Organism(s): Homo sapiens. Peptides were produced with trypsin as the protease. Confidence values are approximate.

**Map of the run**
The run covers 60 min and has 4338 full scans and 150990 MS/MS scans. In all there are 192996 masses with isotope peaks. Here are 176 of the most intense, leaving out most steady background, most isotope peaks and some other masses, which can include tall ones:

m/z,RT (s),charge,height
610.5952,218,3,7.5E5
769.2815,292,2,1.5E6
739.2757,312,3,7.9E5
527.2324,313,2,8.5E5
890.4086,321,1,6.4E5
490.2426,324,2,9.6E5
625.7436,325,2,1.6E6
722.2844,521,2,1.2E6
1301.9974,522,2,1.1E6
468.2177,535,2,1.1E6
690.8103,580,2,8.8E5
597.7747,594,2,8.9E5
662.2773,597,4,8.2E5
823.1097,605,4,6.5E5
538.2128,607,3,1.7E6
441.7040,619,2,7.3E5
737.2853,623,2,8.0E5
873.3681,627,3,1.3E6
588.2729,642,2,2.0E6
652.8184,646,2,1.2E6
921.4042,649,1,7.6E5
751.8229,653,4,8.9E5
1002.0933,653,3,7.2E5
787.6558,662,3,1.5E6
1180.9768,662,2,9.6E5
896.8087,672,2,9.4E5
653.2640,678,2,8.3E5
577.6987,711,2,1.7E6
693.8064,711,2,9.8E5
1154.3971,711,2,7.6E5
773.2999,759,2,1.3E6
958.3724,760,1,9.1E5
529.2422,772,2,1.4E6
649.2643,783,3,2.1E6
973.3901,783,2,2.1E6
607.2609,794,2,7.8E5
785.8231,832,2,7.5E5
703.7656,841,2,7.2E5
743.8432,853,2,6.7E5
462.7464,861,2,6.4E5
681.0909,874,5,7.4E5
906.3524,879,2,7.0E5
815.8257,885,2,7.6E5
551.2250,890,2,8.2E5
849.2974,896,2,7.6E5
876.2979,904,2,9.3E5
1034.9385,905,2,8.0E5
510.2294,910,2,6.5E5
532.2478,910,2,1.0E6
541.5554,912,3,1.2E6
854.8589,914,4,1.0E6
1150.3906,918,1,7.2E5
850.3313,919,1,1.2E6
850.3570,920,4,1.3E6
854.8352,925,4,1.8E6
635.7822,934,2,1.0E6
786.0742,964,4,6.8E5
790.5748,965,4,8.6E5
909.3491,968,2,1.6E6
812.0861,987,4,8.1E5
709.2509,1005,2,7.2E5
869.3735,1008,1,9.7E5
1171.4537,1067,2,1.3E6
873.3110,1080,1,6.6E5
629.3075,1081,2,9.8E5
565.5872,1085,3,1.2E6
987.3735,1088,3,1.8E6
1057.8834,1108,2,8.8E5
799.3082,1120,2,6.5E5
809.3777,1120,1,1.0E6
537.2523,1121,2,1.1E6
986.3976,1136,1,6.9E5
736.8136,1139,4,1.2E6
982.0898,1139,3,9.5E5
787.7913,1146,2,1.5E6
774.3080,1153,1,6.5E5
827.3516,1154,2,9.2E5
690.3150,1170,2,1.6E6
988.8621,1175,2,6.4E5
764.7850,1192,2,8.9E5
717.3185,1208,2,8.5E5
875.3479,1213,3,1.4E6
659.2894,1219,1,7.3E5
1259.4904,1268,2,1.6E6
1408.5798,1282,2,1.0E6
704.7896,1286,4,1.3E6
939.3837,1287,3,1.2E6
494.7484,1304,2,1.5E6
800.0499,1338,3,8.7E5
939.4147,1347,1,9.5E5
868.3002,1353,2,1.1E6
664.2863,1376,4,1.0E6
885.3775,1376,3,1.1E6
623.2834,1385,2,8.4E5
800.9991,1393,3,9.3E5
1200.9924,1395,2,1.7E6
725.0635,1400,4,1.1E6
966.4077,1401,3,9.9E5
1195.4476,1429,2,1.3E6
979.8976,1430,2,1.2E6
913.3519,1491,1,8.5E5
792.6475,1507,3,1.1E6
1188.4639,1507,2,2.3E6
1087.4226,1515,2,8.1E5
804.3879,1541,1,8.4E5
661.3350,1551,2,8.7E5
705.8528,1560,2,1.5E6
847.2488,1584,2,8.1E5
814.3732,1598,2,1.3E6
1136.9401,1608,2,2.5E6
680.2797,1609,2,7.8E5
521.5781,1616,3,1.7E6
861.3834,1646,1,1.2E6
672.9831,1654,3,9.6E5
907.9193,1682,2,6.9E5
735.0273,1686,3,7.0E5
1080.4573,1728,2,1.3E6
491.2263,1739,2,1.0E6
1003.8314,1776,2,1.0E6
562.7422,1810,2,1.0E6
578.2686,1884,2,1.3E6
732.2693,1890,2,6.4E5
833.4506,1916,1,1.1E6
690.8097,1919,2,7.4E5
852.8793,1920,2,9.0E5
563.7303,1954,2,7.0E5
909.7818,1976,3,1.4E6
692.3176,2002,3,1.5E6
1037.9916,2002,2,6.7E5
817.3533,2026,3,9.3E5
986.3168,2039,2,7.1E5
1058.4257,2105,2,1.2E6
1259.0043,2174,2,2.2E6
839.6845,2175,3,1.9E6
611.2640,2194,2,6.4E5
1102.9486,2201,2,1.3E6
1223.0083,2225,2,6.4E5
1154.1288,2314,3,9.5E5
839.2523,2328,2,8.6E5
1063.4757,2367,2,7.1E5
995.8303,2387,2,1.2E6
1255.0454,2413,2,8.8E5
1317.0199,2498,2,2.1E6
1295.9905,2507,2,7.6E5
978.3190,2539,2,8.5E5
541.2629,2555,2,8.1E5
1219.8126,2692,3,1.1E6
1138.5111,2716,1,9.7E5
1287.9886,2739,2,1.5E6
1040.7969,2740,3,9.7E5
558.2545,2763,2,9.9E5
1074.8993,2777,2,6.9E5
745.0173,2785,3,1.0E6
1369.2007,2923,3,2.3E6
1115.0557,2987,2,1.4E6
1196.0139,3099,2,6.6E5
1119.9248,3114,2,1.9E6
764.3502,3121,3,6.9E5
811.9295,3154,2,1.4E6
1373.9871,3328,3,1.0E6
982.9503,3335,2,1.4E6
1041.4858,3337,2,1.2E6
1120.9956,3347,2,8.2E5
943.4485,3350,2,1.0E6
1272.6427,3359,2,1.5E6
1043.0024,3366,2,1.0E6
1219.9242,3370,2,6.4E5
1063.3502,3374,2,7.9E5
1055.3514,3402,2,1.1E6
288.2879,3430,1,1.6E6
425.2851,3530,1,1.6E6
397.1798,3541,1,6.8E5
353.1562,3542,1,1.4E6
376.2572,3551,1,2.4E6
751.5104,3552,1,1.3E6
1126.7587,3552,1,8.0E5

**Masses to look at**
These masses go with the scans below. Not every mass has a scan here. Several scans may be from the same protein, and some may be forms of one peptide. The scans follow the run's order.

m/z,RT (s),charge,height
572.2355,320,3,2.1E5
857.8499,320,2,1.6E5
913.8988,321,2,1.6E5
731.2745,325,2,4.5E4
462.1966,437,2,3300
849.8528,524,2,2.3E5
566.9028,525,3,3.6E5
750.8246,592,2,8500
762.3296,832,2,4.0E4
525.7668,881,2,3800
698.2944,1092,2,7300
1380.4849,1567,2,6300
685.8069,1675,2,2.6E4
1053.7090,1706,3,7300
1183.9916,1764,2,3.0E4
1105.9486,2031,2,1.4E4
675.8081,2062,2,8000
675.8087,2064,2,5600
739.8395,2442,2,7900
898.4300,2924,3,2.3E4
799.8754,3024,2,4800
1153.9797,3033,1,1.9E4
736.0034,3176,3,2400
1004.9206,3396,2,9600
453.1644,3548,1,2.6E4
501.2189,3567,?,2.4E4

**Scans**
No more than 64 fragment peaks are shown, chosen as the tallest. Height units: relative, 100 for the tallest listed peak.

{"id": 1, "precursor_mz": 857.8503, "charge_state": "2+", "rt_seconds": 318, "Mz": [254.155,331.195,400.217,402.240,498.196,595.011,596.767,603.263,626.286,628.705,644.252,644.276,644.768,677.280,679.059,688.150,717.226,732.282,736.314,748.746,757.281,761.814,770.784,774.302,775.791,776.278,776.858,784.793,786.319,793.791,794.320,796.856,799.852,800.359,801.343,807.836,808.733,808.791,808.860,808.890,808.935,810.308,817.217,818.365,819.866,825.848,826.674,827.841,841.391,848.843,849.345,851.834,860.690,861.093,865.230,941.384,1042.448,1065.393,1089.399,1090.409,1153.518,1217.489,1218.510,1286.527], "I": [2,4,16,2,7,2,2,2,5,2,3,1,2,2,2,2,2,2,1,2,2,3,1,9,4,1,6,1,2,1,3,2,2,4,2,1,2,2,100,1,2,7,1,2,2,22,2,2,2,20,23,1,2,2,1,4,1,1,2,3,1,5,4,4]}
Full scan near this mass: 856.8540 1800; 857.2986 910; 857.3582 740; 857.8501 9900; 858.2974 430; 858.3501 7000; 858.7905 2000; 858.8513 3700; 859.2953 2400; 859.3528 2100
Peptide: RPM(+15.99)EEDGEEKS(+79.97)PSK
Chance of being right: 90%
Protein: Interleukin enhancer-binding factor 3 (ILF3, Q12906)
Assignments:
331.195  y_3
498.196  y_4
626.286  y_5
941.384  y_8
254.155  b_2
774.302  b_6
1089.399  b_9
1217.489  b_10
784.793  b_13++
400.217  y_4-H3PO4
770.784  y_13-H2O++
757.281  b_6-NH3
1286.527  b_11-H3PO4
732.282  b_12-H2O++
775.791  b_13-H2O++
776.278  b_13-NH3++
808.860  precursor-H3PO4++
825.848  precursor-CH4SO++
848.843  precursor-H2O++
849.345  precursor-NH3++
1090.409  b_9 13C

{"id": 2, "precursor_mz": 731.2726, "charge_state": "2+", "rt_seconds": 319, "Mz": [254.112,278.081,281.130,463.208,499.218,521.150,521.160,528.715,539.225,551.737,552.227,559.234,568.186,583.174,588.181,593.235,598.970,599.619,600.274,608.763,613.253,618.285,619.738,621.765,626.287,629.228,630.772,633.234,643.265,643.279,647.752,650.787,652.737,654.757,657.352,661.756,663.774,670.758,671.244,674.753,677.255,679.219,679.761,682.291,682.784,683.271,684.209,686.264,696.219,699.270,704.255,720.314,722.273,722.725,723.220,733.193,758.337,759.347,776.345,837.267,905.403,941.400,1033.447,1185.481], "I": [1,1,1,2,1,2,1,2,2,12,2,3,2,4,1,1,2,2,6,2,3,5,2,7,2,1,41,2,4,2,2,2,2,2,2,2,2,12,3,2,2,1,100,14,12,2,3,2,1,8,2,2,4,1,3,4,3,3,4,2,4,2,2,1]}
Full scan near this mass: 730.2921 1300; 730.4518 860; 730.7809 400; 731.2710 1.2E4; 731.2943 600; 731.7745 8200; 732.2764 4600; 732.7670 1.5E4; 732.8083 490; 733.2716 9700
Relative to scan 1, this peptide measures about 253.16 Da lighter. The peaks in common include that scan's y_5 and y_8. Shifted by that mass: that scan's b_6 to 521.150 (b_4 here).
Peptide: M(+15.99)EEDGEEKS(+79.97)PSK
Chance of being right: 60%
Also possible: M(+15.99)EEDGEEKSPS(+79.97)K (15%)
Same sequence; the site is what is uncertain.
Protein: Interleukin enhancer-binding factor 3 (ILF3, Q12906), if the peptide is right
Assignments, taking the likeliest candidate:
626.287  y_5
941.400  y_8
528.715  y_9++
1185.481  y_10
593.235  y_10++
521.150  b_4
657.352  y_6-H3PO4
608.763  y_11-H3PO4++
682.291  precursor-H3PO4++
699.270  precursor-CH4SO++
722.273  precursor-H2O++

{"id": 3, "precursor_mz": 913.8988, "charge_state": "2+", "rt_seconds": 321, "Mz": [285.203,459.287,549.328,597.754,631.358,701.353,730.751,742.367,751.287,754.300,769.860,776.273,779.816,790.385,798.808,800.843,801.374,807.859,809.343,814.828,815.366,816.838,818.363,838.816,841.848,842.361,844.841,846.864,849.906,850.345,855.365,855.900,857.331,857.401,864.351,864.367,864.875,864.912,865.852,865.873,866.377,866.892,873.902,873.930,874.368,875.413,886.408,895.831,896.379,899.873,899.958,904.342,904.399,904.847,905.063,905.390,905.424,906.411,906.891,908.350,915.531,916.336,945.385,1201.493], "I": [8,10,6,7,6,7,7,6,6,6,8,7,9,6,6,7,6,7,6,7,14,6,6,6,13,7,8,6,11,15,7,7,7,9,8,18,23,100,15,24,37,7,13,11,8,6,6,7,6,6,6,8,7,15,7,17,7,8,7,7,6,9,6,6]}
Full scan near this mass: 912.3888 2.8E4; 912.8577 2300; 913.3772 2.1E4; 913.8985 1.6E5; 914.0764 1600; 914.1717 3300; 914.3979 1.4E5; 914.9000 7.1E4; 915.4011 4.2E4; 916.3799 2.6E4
Peptide: RPMEEDGEEKS(+79.97)PSKK
Chance of being right: 55%
Protein: Interleukin enhancer-binding factor 3 (ILF3, Q12906), if the peptide is right
Assignments:
459.287  y_4
1201.493  b_10
864.912  precursor-H3PO4++
905.390  precursor-NH3++

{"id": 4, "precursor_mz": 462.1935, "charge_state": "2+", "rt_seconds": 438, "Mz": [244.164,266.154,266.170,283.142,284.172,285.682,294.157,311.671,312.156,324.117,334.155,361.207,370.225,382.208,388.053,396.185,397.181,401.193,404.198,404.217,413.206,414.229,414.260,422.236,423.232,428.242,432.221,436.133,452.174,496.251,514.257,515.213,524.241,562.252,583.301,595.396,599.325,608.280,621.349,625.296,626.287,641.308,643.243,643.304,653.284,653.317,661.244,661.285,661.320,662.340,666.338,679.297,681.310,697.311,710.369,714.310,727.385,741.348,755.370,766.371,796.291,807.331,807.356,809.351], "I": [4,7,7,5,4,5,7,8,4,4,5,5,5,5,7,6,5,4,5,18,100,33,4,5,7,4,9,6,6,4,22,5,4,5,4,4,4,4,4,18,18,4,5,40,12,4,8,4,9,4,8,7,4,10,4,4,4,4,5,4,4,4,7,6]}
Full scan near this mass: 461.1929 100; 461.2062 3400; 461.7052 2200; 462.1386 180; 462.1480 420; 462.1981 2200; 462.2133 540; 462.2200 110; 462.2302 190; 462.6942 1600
Peptide: S(+79.97)LETEHK
Chance of being right: 99%
Protein: Dolichyl-diphosphooligosaccharide--protein glycosyltransferase subunit 1 (RPN1, P04843)
Assignments:
284.172  y_2
413.206  y_3
514.257  y_4
643.304  y_5
396.185  y_3-NH3
496.251  y_4-H2O
625.296  y_5-H2O
626.287  y_5-NH3
312.156  b_3-H3PO4
679.297  b_6-H3PO4

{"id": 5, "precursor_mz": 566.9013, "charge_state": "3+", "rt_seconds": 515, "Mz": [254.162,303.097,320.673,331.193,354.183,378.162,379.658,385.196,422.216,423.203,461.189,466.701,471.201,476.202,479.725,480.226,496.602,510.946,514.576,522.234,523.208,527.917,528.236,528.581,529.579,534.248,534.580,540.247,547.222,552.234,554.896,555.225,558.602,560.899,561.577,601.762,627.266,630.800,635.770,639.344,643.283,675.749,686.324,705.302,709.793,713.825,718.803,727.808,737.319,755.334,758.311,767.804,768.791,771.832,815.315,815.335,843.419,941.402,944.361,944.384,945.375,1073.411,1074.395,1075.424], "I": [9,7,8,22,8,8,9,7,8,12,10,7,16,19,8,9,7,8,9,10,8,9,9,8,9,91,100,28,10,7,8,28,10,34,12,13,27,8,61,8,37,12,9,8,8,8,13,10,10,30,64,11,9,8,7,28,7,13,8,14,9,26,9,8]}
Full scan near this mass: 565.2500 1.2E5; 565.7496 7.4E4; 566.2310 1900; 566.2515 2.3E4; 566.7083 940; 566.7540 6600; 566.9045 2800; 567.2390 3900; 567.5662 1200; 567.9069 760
Compared with scan 1, the neutral mass is about 16.00 Da lighter. Shared peaks include that scan's b_2, y_3 and y_8. Shifted by that mass: scan 1's b_6 to 758.311, b_9 to 1073.411.
Peptide: RPMEEDGEEKS(+79.97)PSK
Chance of being right: 99%
Protein: Interleukin enhancer-binding factor 3 (ILF3, Q12906)
Assignments:
331.193  y_3
755.334  y_6
941.402  y_8
471.201  y_8++
254.162  b_2
385.196  b_3
643.283  b_5
758.311  b_6
379.658  b_6++
815.335  b_7
944.384  b_8
1073.411  b_9
737.319  y_6-H2O
843.419  y_8-H3PO4
422.216  y_8-H3PO4++
479.725  y_9-H3PO4++
635.770  b_11-H3PO4++
675.749  b_11-H2O++
727.808  b_13-H3PO4++
767.804  b_13-H2O++
534.248  precursor-H3PO4+++
560.899  precursor-H2O+++
480.226  y_9-H3PO4++ 13C
534.580  precursor-H3PO4+++ 13C

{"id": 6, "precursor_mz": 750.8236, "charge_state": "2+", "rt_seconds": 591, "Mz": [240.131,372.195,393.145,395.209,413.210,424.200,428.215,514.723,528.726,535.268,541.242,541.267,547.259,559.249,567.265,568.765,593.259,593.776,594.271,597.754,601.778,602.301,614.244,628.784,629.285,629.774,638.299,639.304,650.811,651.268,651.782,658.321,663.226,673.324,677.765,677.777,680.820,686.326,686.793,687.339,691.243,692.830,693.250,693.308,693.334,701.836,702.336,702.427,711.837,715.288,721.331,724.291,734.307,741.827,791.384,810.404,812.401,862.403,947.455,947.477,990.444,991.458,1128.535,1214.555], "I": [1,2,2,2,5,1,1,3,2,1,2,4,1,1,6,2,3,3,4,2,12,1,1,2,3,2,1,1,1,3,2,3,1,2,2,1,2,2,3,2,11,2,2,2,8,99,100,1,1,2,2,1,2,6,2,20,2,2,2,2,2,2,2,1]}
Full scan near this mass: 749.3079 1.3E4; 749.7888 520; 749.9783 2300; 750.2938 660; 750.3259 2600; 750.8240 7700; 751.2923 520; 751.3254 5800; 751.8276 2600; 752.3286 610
Peptide: SLS(+79.97)EGHPTAQHEK
Chance of being right: 98%
Protein: Very long-chain specific acyl-CoA dehydrogenase, mitochondrial (ACADVL, P49748)
Assignments:
413.210  y_3
541.267  y_4
810.404  y_7
947.477  y_8
567.265  y_10++
691.243  b_6
677.777  b_12++
395.209  y_3-H2O
601.778  y_11-H3PO4++
658.321  y_12-H3PO4++
593.259  b_6-H3PO4
862.403  b_9-H3PO4
990.444  b_10-H3PO4
628.784  b_12-H3PO4++
701.836  precursor-H3PO4++
741.827  precursor-H2O++
702.336  precursor-H3PO4++ 13C

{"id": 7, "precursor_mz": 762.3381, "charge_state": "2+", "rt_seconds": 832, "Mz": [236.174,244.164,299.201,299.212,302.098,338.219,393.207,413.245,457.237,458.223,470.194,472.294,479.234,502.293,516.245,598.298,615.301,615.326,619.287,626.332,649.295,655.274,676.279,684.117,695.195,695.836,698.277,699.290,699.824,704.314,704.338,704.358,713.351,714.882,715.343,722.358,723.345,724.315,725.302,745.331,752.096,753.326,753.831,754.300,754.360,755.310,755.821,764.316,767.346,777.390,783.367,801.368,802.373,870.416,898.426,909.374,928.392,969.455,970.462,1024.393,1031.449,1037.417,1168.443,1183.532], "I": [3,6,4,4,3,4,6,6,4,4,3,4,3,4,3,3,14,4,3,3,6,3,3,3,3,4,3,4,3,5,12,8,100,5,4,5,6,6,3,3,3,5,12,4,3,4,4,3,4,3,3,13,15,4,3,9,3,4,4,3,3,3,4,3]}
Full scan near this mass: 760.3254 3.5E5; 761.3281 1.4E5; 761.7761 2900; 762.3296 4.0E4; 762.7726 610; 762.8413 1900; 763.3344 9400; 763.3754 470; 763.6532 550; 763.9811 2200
Peptide: KGLGGSDGEPASGS(+79.97)PK
Chance of being right: 65%
Also possible: KGLGGSDGEPAS(+79.97)GSPK (30%)
Same sequence; the site is what is uncertain.
Protein: Pecanex-like protein 3 (PCNX3, Q9H6A9)
Assignments, taking the likeliest candidate:
244.164  y_2
909.374  y_9
1024.393  y_10
1168.443  y_12
698.277  y_15++
299.212  b_3
413.245  b_5
615.301  b_7
801.368  b_9
898.426  b_10
969.455  b_11
457.237  y_5-H3PO4
754.360  y_8-H3PO4
649.295  y_15-H3PO4++
338.219  b_4-H2O
783.367  b_9-H2O
713.351  precursor-H3PO4++
753.326  precursor-H2O++
753.831  precursor-NH3++
302.098  internal DGE
970.462  b_11 13C

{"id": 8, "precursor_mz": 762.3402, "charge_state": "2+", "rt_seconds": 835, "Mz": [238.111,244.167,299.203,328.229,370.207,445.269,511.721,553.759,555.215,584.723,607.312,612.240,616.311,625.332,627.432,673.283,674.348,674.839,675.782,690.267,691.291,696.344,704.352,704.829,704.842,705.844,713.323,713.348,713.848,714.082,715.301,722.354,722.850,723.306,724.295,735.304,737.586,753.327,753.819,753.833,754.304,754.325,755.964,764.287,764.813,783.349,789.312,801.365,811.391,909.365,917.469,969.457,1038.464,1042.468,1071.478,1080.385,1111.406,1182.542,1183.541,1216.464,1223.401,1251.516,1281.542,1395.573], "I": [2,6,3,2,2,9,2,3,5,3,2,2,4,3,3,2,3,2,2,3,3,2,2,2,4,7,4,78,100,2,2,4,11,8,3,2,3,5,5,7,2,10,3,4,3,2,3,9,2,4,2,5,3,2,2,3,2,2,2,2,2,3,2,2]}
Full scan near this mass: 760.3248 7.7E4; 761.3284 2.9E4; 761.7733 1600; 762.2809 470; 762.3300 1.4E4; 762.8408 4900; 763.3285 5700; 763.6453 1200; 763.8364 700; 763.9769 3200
Peptide: KGLGGSDGEPASGS(+79.97)PK
Chance of being right: 85%
Also possible: KGLGGSDGEPAS(+79.97)GSPK (15%)
Same sequence; the site is what is uncertain.
Protein: Pecanex-like protein 3 (PCNX3, Q9H6A9)
Assignments, taking the likeliest candidate:
244.167  y_2
555.215  y_5
723.306  y_7
909.365  y_9
1111.406  y_11
584.723  y_12++
1395.573  y_15
299.203  b_3
801.365  b_9
969.457  b_11
370.207  y_4-H3PO4
625.332  y_7-H3PO4
811.391  y_9-H3PO4
783.349  b_9-H2O
1038.464  b_12-H2O
1182.542  b_14-H3PO4
713.348  precursor-H3PO4++
753.327  precursor-H2O++
753.833  precursor-NH3++
713.848  precursor-H3PO4++ 13C
1183.541  b_14-H3PO4 13C

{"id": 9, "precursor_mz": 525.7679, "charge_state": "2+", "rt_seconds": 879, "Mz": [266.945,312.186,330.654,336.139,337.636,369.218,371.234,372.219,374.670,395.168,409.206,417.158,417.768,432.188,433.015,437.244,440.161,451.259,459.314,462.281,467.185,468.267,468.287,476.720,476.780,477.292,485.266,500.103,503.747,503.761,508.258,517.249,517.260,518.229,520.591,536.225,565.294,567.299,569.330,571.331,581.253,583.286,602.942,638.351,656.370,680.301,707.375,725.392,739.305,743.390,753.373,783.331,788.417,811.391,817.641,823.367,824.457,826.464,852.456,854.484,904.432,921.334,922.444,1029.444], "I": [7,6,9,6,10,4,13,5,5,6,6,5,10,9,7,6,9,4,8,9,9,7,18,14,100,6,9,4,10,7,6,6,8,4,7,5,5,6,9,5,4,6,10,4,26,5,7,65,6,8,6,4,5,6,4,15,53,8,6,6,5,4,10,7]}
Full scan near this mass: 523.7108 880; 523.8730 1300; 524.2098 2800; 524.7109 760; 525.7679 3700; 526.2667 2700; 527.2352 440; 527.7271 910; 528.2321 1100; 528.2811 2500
Peptide: KVS(+79.97)STPPVR
Chance of being right: 95%
Protein: Pecanex-like protein 3 (PCNX3, Q9H6A9)
Assignments:
371.234  y_3
468.287  y_4
569.330  y_5
656.370  y_6
823.367  y_7
922.444  y_8
395.168  b_3
680.301  b_6
451.259  y_4-NH3
638.351  y_6-H2O
725.392  y_7-H3PO4
824.457  y_8-H3PO4
904.432  y_8-H2O
485.266  b_5-H3PO4
476.780  precursor-H3PO4++
517.260  precursor-NH3++

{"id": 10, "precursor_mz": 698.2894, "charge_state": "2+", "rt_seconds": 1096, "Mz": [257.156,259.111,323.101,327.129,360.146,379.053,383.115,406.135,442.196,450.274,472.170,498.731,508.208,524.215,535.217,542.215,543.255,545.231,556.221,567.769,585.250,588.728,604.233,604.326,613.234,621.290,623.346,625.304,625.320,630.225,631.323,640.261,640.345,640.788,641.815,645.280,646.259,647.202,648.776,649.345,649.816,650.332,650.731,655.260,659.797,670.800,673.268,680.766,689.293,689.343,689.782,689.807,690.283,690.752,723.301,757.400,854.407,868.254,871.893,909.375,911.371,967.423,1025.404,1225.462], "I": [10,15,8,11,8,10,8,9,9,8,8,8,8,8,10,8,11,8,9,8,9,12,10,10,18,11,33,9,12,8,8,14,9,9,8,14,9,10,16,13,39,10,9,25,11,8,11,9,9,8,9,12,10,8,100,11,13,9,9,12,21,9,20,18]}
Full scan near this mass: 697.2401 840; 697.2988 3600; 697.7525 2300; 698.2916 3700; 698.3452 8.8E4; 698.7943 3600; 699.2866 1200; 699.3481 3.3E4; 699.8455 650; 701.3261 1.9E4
Against scan 8, this peptide measures about 128.10 Da lighter. The peaks in common include that scan's y_7 and y_9. Moved by the same mass: scan 8's b_9 to 673.268 (b_8 here).
Peptide: GLGGSDGEPASGS(+79.97)PK
Chance of being right: 70%
Also possible: GLGGSDGEPAS(+79.97)GSPK (20%)
Same sequence; the site is what is uncertain.
Protein: Pecanex-like protein 3 (PCNX3, Q9H6A9)
Assignments, taking the likeliest candidate:
723.301  y_7
909.375  y_9
556.221  y_11++
1225.462  y_13
613.234  y_13++
673.268  b_8
625.320  y_7-H3PO4
604.233  y_13-H2O++
655.260  b_8-H2O
967.423  b_12-H2O
645.280  a_8
689.293  precursor-H2O++
689.782  precursor-NH3++
690.283  precursor-NH3++ 13C

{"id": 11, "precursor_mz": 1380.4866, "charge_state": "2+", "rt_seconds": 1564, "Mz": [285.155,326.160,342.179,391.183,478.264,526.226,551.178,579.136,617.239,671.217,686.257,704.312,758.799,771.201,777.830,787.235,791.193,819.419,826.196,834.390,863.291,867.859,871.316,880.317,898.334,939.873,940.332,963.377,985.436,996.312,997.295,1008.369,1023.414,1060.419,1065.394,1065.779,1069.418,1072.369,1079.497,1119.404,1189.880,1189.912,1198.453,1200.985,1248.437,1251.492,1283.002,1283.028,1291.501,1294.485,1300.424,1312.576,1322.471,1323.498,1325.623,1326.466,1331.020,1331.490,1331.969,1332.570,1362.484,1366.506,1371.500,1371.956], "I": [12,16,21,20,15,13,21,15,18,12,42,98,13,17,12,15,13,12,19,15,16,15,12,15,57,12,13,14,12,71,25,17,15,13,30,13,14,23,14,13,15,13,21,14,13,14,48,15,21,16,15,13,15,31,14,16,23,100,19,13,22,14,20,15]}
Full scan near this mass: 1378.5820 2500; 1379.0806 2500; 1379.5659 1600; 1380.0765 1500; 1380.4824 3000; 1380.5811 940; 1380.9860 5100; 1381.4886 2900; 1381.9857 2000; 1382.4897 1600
Peptide: GLNGC(+57.02)DS(+79.97)PDPDADDSVGHS(+79.97)PESEDK
Chance of being right: 98%
Protein: Myocyte-specific enhancer factor 2C (MEF2C, Q06413)
Assignments:
391.183  y_3
704.312  y_6
871.316  y_7
1008.369  y_8
1065.394  y_9
1251.492  y_11
1366.506  y_12
940.332  y_17++
1072.369  y_19++
285.155  b_3
342.179  b_4
617.239  b_6
996.312  b_9
939.873  y_18-H3PO4++
686.257  b_7-H3PO4
863.291  b_8-H2O
898.334  b_9-H3PO4
1331.490  precursor-H3PO4++
1371.500  precursor-H2O++
1371.956  precursor-NH3++

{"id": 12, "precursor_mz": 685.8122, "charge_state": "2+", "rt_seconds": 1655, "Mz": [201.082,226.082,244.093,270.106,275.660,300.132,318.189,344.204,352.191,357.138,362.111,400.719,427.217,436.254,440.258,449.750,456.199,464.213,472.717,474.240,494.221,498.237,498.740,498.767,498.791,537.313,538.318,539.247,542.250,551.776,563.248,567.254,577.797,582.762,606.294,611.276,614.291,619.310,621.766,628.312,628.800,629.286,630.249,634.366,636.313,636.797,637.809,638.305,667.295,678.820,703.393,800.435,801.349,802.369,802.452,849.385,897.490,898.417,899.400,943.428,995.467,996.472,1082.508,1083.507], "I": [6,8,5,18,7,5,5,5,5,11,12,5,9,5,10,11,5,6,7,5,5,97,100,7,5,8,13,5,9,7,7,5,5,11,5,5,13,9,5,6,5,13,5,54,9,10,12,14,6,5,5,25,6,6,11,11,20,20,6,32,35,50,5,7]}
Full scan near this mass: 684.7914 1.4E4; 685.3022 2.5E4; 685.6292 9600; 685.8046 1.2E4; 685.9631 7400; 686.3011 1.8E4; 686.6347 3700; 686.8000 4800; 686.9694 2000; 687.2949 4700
Peptide: no confident match

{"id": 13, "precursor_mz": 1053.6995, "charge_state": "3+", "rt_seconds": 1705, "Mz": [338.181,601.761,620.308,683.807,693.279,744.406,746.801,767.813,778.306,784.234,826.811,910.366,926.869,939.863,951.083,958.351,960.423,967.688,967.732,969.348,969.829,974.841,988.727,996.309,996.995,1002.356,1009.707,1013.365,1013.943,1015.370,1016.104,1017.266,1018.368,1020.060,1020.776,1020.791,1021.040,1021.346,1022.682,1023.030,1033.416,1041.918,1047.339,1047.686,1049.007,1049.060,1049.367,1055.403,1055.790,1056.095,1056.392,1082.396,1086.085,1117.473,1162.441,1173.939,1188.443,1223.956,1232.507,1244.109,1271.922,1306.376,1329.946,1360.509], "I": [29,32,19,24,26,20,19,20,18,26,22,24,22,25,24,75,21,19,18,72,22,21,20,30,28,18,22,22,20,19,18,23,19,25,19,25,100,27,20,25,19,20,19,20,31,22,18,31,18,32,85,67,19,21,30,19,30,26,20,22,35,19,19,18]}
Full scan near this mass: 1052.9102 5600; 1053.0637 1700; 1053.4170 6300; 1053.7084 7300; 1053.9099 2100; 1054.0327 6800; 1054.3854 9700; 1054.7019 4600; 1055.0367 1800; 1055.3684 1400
Peptide: GLNGC(+57.02)DS(+79.97)PDPDADDSVGHS(+79.97)PES(+79.97)EDKYR
Chance of being right: 15%
Also possible: GLNGC(+57.02)DS(+79.97)PDPDADDS(+79.97)VGHS(+79.97)PESEDKYR (15%)
Same sequence; the site is what is uncertain.
Protein: Myocyte-specific enhancer factor 2C (MEF2C, Q06413), if the peptide is right
Assignments, taking the likeliest candidate:
338.181  y_2
1082.396  y_18++
1188.443  y_20++
1271.922  y_21++
996.995  y_25+++
784.234  b_7
996.309  b_9
1033.416  y_18-H3PO4++
1021.040  precursor-H3PO4+++
1047.686  precursor-H2O+++

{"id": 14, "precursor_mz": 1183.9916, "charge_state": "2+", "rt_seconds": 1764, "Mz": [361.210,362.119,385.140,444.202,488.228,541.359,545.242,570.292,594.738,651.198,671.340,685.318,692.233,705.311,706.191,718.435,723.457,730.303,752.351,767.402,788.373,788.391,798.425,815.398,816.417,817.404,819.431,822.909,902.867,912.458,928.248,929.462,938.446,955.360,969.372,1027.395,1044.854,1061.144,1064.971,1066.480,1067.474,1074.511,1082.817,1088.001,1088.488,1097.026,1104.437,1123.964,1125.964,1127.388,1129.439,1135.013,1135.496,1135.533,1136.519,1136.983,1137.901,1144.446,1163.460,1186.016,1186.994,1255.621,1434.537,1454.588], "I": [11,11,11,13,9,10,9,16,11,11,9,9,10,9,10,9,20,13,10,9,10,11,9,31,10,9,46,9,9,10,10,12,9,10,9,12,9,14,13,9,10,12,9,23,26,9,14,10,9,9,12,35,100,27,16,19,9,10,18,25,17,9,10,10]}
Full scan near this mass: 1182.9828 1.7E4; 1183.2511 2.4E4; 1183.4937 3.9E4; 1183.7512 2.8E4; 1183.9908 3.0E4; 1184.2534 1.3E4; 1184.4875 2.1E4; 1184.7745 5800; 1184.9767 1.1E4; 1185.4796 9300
Peptide: RS(+79.97)STMGELEEEPAQGDSNPPR
Chance of being right: 25%
Also possible: RSS(+79.97)TMGELEEEPAQGDSNPPR (25%); RSST(+79.97)MGELEEEPAQGDSNPPR (10%)
Same sequence; the site is what is uncertain.
Protein: Pecanex-like protein 3 (PCNX3, Q9H6A9), if the peptide is right
Assignments, taking the likeliest candidate:
570.292  y_5
685.318  y_6
545.242  b_5-H3PO4
1135.013  precursor-H3PO4++

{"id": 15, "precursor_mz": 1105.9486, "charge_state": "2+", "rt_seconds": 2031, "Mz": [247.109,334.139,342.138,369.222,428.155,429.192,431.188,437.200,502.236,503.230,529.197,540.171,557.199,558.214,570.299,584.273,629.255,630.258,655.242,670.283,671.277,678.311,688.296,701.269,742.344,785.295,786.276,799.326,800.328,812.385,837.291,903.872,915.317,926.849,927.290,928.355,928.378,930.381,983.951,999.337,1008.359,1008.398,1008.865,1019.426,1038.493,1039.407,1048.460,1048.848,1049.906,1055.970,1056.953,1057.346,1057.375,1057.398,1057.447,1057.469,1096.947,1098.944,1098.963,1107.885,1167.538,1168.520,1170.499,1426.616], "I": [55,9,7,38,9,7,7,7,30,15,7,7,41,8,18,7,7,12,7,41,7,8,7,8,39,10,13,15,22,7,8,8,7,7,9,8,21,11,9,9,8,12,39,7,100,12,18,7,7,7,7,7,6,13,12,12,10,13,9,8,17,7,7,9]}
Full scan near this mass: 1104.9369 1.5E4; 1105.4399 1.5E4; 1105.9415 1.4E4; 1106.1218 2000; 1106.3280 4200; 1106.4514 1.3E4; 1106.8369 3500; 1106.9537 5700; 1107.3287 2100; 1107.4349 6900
Peptide: S(+79.97)STMGELEEEPAQGDSNPPR
Chance of being right: 75%
Also possible: SST(+79.97)MGELEEEPAQGDSNPPR (10%); SS(+79.97)TMGELEEEPAQGDSNPPR (5%)
Same sequence; the site is what is uncertain.
Protein: Pecanex-like protein 3 (PCNX3, Q9H6A9)
Assignments, taking the likeliest candidate:
369.222  y_3
570.299  y_5
742.344  y_7
1038.493  y_10
1167.538  y_11
584.273  y_11++
786.276  b_7
915.317  b_8
688.296  b_7-H3PO4
1056.953  precursor-H3PO4++
1096.947  precursor-H2O++

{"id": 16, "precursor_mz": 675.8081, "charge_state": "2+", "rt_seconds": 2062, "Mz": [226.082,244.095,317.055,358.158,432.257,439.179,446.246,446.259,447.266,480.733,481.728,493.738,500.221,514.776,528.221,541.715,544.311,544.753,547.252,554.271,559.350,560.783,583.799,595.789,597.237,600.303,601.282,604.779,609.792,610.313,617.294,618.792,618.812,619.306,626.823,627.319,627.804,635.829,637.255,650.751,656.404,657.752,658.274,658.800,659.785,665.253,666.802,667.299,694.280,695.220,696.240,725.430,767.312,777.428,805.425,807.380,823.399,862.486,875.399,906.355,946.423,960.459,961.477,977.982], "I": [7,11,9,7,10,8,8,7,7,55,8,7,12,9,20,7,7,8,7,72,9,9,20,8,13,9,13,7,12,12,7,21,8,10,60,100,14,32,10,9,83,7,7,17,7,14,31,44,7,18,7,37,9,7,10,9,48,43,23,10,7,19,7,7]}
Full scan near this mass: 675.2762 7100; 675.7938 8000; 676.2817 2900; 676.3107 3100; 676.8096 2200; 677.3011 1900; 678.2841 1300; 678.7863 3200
Peptide: NEFHS(+79.97)PIGLTR
Chance of being right: 99%
Protein: Myocyte-specific enhancer factor 2C (MEF2C, Q06413)
Assignments:
559.350  y_5
656.404  y_6
823.399  y_7
960.459  y_8
480.733  y_8++
554.271  y_9++
618.792  y_10++
244.095  b_2
528.221  b_4
695.220  b_5
725.430  y_7-H3PO4
862.486  y_8-H3PO4
609.792  y_10-H2O++
226.082  b_2-H2O
597.237  b_5-H3PO4
807.380  b_7-H3PO4
500.221  a_4
626.823  precursor-H3PO4++
666.802  precursor-H2O++
667.299  precursor-NH3++

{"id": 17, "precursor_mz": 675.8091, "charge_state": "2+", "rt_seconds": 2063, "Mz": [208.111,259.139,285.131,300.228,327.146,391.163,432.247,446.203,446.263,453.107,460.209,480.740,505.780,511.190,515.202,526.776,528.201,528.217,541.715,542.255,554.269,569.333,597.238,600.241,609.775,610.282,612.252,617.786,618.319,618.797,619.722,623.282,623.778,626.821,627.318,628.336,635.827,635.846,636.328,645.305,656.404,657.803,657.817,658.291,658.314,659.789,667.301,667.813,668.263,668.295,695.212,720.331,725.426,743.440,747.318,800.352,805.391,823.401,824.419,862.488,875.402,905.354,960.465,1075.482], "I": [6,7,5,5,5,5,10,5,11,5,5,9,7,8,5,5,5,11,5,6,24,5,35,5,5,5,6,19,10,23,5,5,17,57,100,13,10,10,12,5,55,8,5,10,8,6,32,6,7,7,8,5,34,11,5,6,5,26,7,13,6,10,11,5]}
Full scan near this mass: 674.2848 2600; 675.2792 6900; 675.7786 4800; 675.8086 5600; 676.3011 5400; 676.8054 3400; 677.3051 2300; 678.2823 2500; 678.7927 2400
The same precursor as scan 16 and at about the same time. Recurring here: scan 16's b_4, b_5, y_6, y_7, y_8, y_8++, y_9++ and y_10++.
Peptide: NEFHS(+79.97)PIGLTR
Chance of being right: 99%
Protein: Myocyte-specific enhancer factor 2C (MEF2C, Q06413)
Assignments:
446.263  y_4
656.404  y_6
823.401  y_7
960.465  y_8
480.740  y_8++
554.269  y_9++
618.797  y_10++
391.163  b_3
528.217  b_4
695.212  b_5
905.354  b_7
1075.482  b_9
259.139  y_2-NH3
725.426  y_7-H3PO4
805.391  y_7-H2O
862.488  y_8-H3PO4
609.775  y_10-H2O++
610.282  y_10-NH3++
511.190  b_4-NH3
597.238  b_5-H3PO4
626.821  precursor-H3PO4++
667.301  precursor-NH3++
515.202  internal HS(+79.97)PI

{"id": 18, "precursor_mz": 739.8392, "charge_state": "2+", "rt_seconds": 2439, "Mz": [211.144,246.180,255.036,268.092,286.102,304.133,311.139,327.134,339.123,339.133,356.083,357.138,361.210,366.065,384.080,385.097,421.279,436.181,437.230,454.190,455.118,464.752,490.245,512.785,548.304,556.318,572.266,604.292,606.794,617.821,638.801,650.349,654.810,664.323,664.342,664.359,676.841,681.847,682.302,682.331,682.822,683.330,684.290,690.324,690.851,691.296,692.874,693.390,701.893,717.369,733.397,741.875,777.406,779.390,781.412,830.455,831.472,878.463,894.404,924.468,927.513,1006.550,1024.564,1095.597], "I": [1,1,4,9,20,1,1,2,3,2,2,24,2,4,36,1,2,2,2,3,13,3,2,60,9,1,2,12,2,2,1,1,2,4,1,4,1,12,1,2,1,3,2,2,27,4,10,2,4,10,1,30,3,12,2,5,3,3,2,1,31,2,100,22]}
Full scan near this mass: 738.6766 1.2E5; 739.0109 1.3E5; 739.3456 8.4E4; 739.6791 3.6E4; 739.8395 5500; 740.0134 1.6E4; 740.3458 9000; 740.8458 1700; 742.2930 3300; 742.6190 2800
Peptide: S(+79.97)SEAPPLINEDVK
Chance of being right: 75%
Also possible: SS(+79.97)EAPPLINEDVK (20%)
Same sequence; the site is what is uncertain.
Protein: Dolichyl-diphosphooligosaccharide--protein glycosyltransferase subunit 1 (RPN1, P04843)
Assignments, taking the likeliest candidate:
246.180  y_2
361.210  y_3
490.245  y_4
604.292  y_5
717.369  y_6
830.455  y_7
927.513  y_8
1024.564  y_9
512.785  y_9++
1095.597  y_10
548.304  y_10++
255.036  b_2
384.080  b_3
455.118  b_4
1006.550  y_9-H2O
286.102  b_3-H3PO4
366.065  b_3-H2O
357.138  b_4-H3PO4
454.190  b_5-H3PO4
664.323  b_7-H3PO4
777.406  b_8-H3PO4
356.083  a_3
690.851  precursor-H3PO4++
211.144  internal PL
421.279  internal PPLI
664.359  internal PPLINE

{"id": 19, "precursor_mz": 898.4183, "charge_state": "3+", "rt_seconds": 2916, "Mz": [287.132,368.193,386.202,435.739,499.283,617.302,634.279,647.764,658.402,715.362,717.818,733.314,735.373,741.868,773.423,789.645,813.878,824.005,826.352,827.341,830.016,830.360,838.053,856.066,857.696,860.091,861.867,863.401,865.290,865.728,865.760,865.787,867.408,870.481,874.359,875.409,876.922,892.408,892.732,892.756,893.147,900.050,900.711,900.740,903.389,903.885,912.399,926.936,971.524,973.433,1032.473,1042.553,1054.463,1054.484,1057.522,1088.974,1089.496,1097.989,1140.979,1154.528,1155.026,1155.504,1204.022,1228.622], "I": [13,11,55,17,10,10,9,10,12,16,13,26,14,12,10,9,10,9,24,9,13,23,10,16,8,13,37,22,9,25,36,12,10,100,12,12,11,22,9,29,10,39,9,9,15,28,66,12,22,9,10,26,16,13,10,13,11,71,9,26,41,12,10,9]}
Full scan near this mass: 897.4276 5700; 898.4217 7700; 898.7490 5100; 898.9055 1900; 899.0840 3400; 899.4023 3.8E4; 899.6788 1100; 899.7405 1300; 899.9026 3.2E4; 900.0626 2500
Peptide: AGSAVISEEGRS(+79.97)PGSGEATPEAWVIR
Chance of being right: 85%
Also possible: AGSAVISEEGRSPGS(+79.97)GEATPEAWVIR (5%)
Same sequence; the site is what is uncertain.
Protein: Diacylglycerol kinase theta (DGKQ, P52824)
Assignments, taking the likeliest candidate:
773.423  y_6
870.481  y_7
435.739  y_7++
971.524  y_8
1042.553  y_9
1228.622  y_11
735.373  y_14++
1054.484  y_19++
1097.989  y_20++
1154.528  y_21++
287.132  b_4
386.202  b_5
499.283  b_6
715.362  b_8
1057.522  b_11
733.314  b_15++
826.352  b_17++
861.867  b_18++
912.399  b_19++
1088.974  y_20-H2O++
1089.496  y_20-NH3++
368.193  b_5-H2O
863.401  b_19-H3PO4++
903.389  b_19-H2O++
903.885  b_19-NH3++
865.760  precursor-H3PO4+++
892.408  precursor-H2O+++
892.756  precursor-NH3+++
1155.026  y_21++ 13C

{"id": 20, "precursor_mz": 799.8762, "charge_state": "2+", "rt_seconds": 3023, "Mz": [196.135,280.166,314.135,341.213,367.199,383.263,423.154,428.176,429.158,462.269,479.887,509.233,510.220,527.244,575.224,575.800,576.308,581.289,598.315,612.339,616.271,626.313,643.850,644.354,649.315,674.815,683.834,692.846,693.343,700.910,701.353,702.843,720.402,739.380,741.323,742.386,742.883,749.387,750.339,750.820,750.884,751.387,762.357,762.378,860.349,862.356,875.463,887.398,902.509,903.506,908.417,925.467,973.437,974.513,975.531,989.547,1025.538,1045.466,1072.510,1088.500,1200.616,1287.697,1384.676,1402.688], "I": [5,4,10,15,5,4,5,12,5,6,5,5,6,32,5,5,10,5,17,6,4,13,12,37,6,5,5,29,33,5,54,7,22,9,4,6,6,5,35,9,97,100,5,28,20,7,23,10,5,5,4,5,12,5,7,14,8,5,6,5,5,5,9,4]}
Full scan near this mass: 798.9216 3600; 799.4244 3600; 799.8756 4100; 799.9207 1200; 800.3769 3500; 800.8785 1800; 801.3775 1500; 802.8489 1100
Peptide: VPSENVLGEVGS(+79.97)GFK
Chance of being right: 90%
Protein: Very long-chain specific acyl-CoA dehydrogenase, mitochondrial (ACADVL, P49748)
Assignments:
575.224  y_5
860.349  y_8
973.437  y_9
1072.510  y_10
750.339  y_14++
527.244  b_5
626.313  b_6
925.467  b_9
576.308  y_6-H3PO4
762.378  y_8-H3PO4
875.463  y_9-H3PO4
974.513  y_10-H3PO4
701.353  y_14-H3PO4++
741.323  y_14-H2O++
509.233  b_5-H2O
510.220  b_5-NH3
598.315  a_6
750.884  precursor-H3PO4++
314.135  internal PSE
428.176  internal PSEN
751.387  precursor-H3PO4++ 13C

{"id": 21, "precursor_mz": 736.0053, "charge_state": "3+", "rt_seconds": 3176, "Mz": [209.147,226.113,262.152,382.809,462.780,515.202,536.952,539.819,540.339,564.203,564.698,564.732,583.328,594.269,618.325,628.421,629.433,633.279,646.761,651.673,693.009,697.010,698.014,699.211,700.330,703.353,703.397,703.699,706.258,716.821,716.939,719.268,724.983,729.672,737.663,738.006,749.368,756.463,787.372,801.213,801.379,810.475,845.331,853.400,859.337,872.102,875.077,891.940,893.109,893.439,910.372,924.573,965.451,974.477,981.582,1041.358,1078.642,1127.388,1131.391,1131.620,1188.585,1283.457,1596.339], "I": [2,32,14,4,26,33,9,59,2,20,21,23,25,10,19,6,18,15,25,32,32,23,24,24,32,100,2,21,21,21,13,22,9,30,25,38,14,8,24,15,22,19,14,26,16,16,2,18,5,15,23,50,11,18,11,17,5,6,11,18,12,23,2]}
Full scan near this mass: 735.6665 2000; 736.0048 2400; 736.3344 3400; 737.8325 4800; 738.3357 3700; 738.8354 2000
Peptide: none found

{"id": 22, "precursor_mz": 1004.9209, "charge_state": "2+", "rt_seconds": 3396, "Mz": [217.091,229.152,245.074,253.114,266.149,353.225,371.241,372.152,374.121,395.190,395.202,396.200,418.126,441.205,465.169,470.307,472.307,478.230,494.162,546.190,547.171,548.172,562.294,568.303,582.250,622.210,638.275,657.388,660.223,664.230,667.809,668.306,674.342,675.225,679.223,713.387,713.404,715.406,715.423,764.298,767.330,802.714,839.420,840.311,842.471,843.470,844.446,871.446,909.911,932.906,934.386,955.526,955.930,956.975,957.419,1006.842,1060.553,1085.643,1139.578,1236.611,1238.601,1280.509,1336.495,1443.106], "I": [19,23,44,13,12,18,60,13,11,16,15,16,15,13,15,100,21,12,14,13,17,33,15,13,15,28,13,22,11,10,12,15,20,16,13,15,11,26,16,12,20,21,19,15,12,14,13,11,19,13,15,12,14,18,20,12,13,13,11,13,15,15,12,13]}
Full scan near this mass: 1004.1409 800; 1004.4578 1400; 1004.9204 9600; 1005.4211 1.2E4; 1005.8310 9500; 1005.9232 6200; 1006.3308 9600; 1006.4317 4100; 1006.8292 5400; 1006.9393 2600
Peptide: (+42.01)-MEDEQPDS(+79.97)LEGWVPVR
Chance of being right: 99%
Protein: WASP homolog-associated protein with actin, membranes and microtubules (WHAMM, Q8TF30)
Assignments:
371.241  y_3
470.307  y_4
713.404  y_6
955.526  y_8
667.809  y_11++
418.126  b_3
547.171  b_4
675.225  b_5
353.225  y_3-H2O
1139.578  y_10-H3PO4
955.930  precursor-H3PO4++
374.121  internal EDE
622.210  internal PDS(+79.97)LE
668.306  y_11++ 13C

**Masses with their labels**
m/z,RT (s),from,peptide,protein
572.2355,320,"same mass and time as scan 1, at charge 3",RPM(+15.99)EEDGEEKS(+79.97)PSK,ILF3
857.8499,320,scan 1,RPM(+15.99)EEDGEEKS(+79.97)PSK,ILF3
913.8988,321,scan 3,RPMEEDGEEKS(+79.97)PSKK (uncertain),"ILF3, if the peptide is right"
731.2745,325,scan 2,M(+15.99)EEDGEEKS(+79.97)PSK (uncertain),"ILF3, if the peptide is right"
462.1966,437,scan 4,S(+79.97)LETEHK,RPN1
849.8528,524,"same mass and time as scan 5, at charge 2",RPMEEDGEEKS(+79.97)PSK,ILF3
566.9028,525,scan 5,RPMEEDGEEKS(+79.97)PSK,ILF3
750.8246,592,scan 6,SLS(+79.97)EGHPTAQHEK,ACADVL
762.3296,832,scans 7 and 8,KGLGGSDGEPASGS(+79.97)PK (site uncertain),PCNX3
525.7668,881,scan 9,KVS(+79.97)STPPVR,PCNX3
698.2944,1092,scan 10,GLGGSDGEPASGS(+79.97)PK (site uncertain),PCNX3
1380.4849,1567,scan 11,GLNGC(+57.02)DS(+79.97)PDPDADDSVGHS(+79.97)PESEDK,MEF2C
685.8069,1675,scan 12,unknown,-
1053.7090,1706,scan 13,GLNGC(+57.02)DS(+79.97)PDPDADDSVGHS(+79.97)PES(+79.97)EDKYR (only a guess),"MEF2C, if the peptide is right"
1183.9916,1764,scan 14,RS(+79.97)STMGELEEEPAQGDSNPPR (only a guess),"PCNX3, if the peptide is right"
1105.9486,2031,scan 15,S(+79.97)STMGELEEEPAQGDSNPPR (site uncertain),PCNX3
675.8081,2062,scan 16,NEFHS(+79.97)PIGLTR,MEF2C
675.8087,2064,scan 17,NEFHS(+79.97)PIGLTR,MEF2C
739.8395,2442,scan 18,S(+79.97)SEAPPLINEDVK (site uncertain),RPN1
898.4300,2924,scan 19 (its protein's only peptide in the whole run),AGSAVISEEGRS(+79.97)PGSGEATPEAWVIR (site uncertain),DGKQ (rests on one peptide)
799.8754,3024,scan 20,VPSENVLGEVGS(+79.97)GFK,ACADVL
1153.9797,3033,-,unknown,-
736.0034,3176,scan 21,unknown,-
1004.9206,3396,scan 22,(+42.01)-MEDEQPDS(+79.97)LEGWVPVR,WHAMM
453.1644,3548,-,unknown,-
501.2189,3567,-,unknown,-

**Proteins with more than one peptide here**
- Scans 4 and 18: 2 peptides of Dolichyl-diphosphooligosaccharide--protein glycosyltransferase subunit 1 (RPN1, P04843). These scans cover residues 25-37 and 518-524 of its 607 residues.
- Scans 6 and 20: 2 peptides of Very long-chain specific acyl-CoA dehydrogenase, mitochondrial (ACADVL, P49748). These scans cover residues 317-331 and 588-600 of its 655 residues.
- Scans 7, 8, 9, 10 and 15: 4 peptides of Pecanex-like protein 3 (PCNX3, Q9H6A9). These scans cover residues 95-114, 125-133 and 1942-1957 of its 2034 residues. Scan 14 may belong here too.
- Scans 11, 16 and 17: 2 peptides of Myocyte-specific enhancer factor 2C (MEF2C, Q06413). These scans cover residues 92-116 and 441-451 of its 473 residues. Scan 13 may belong here too.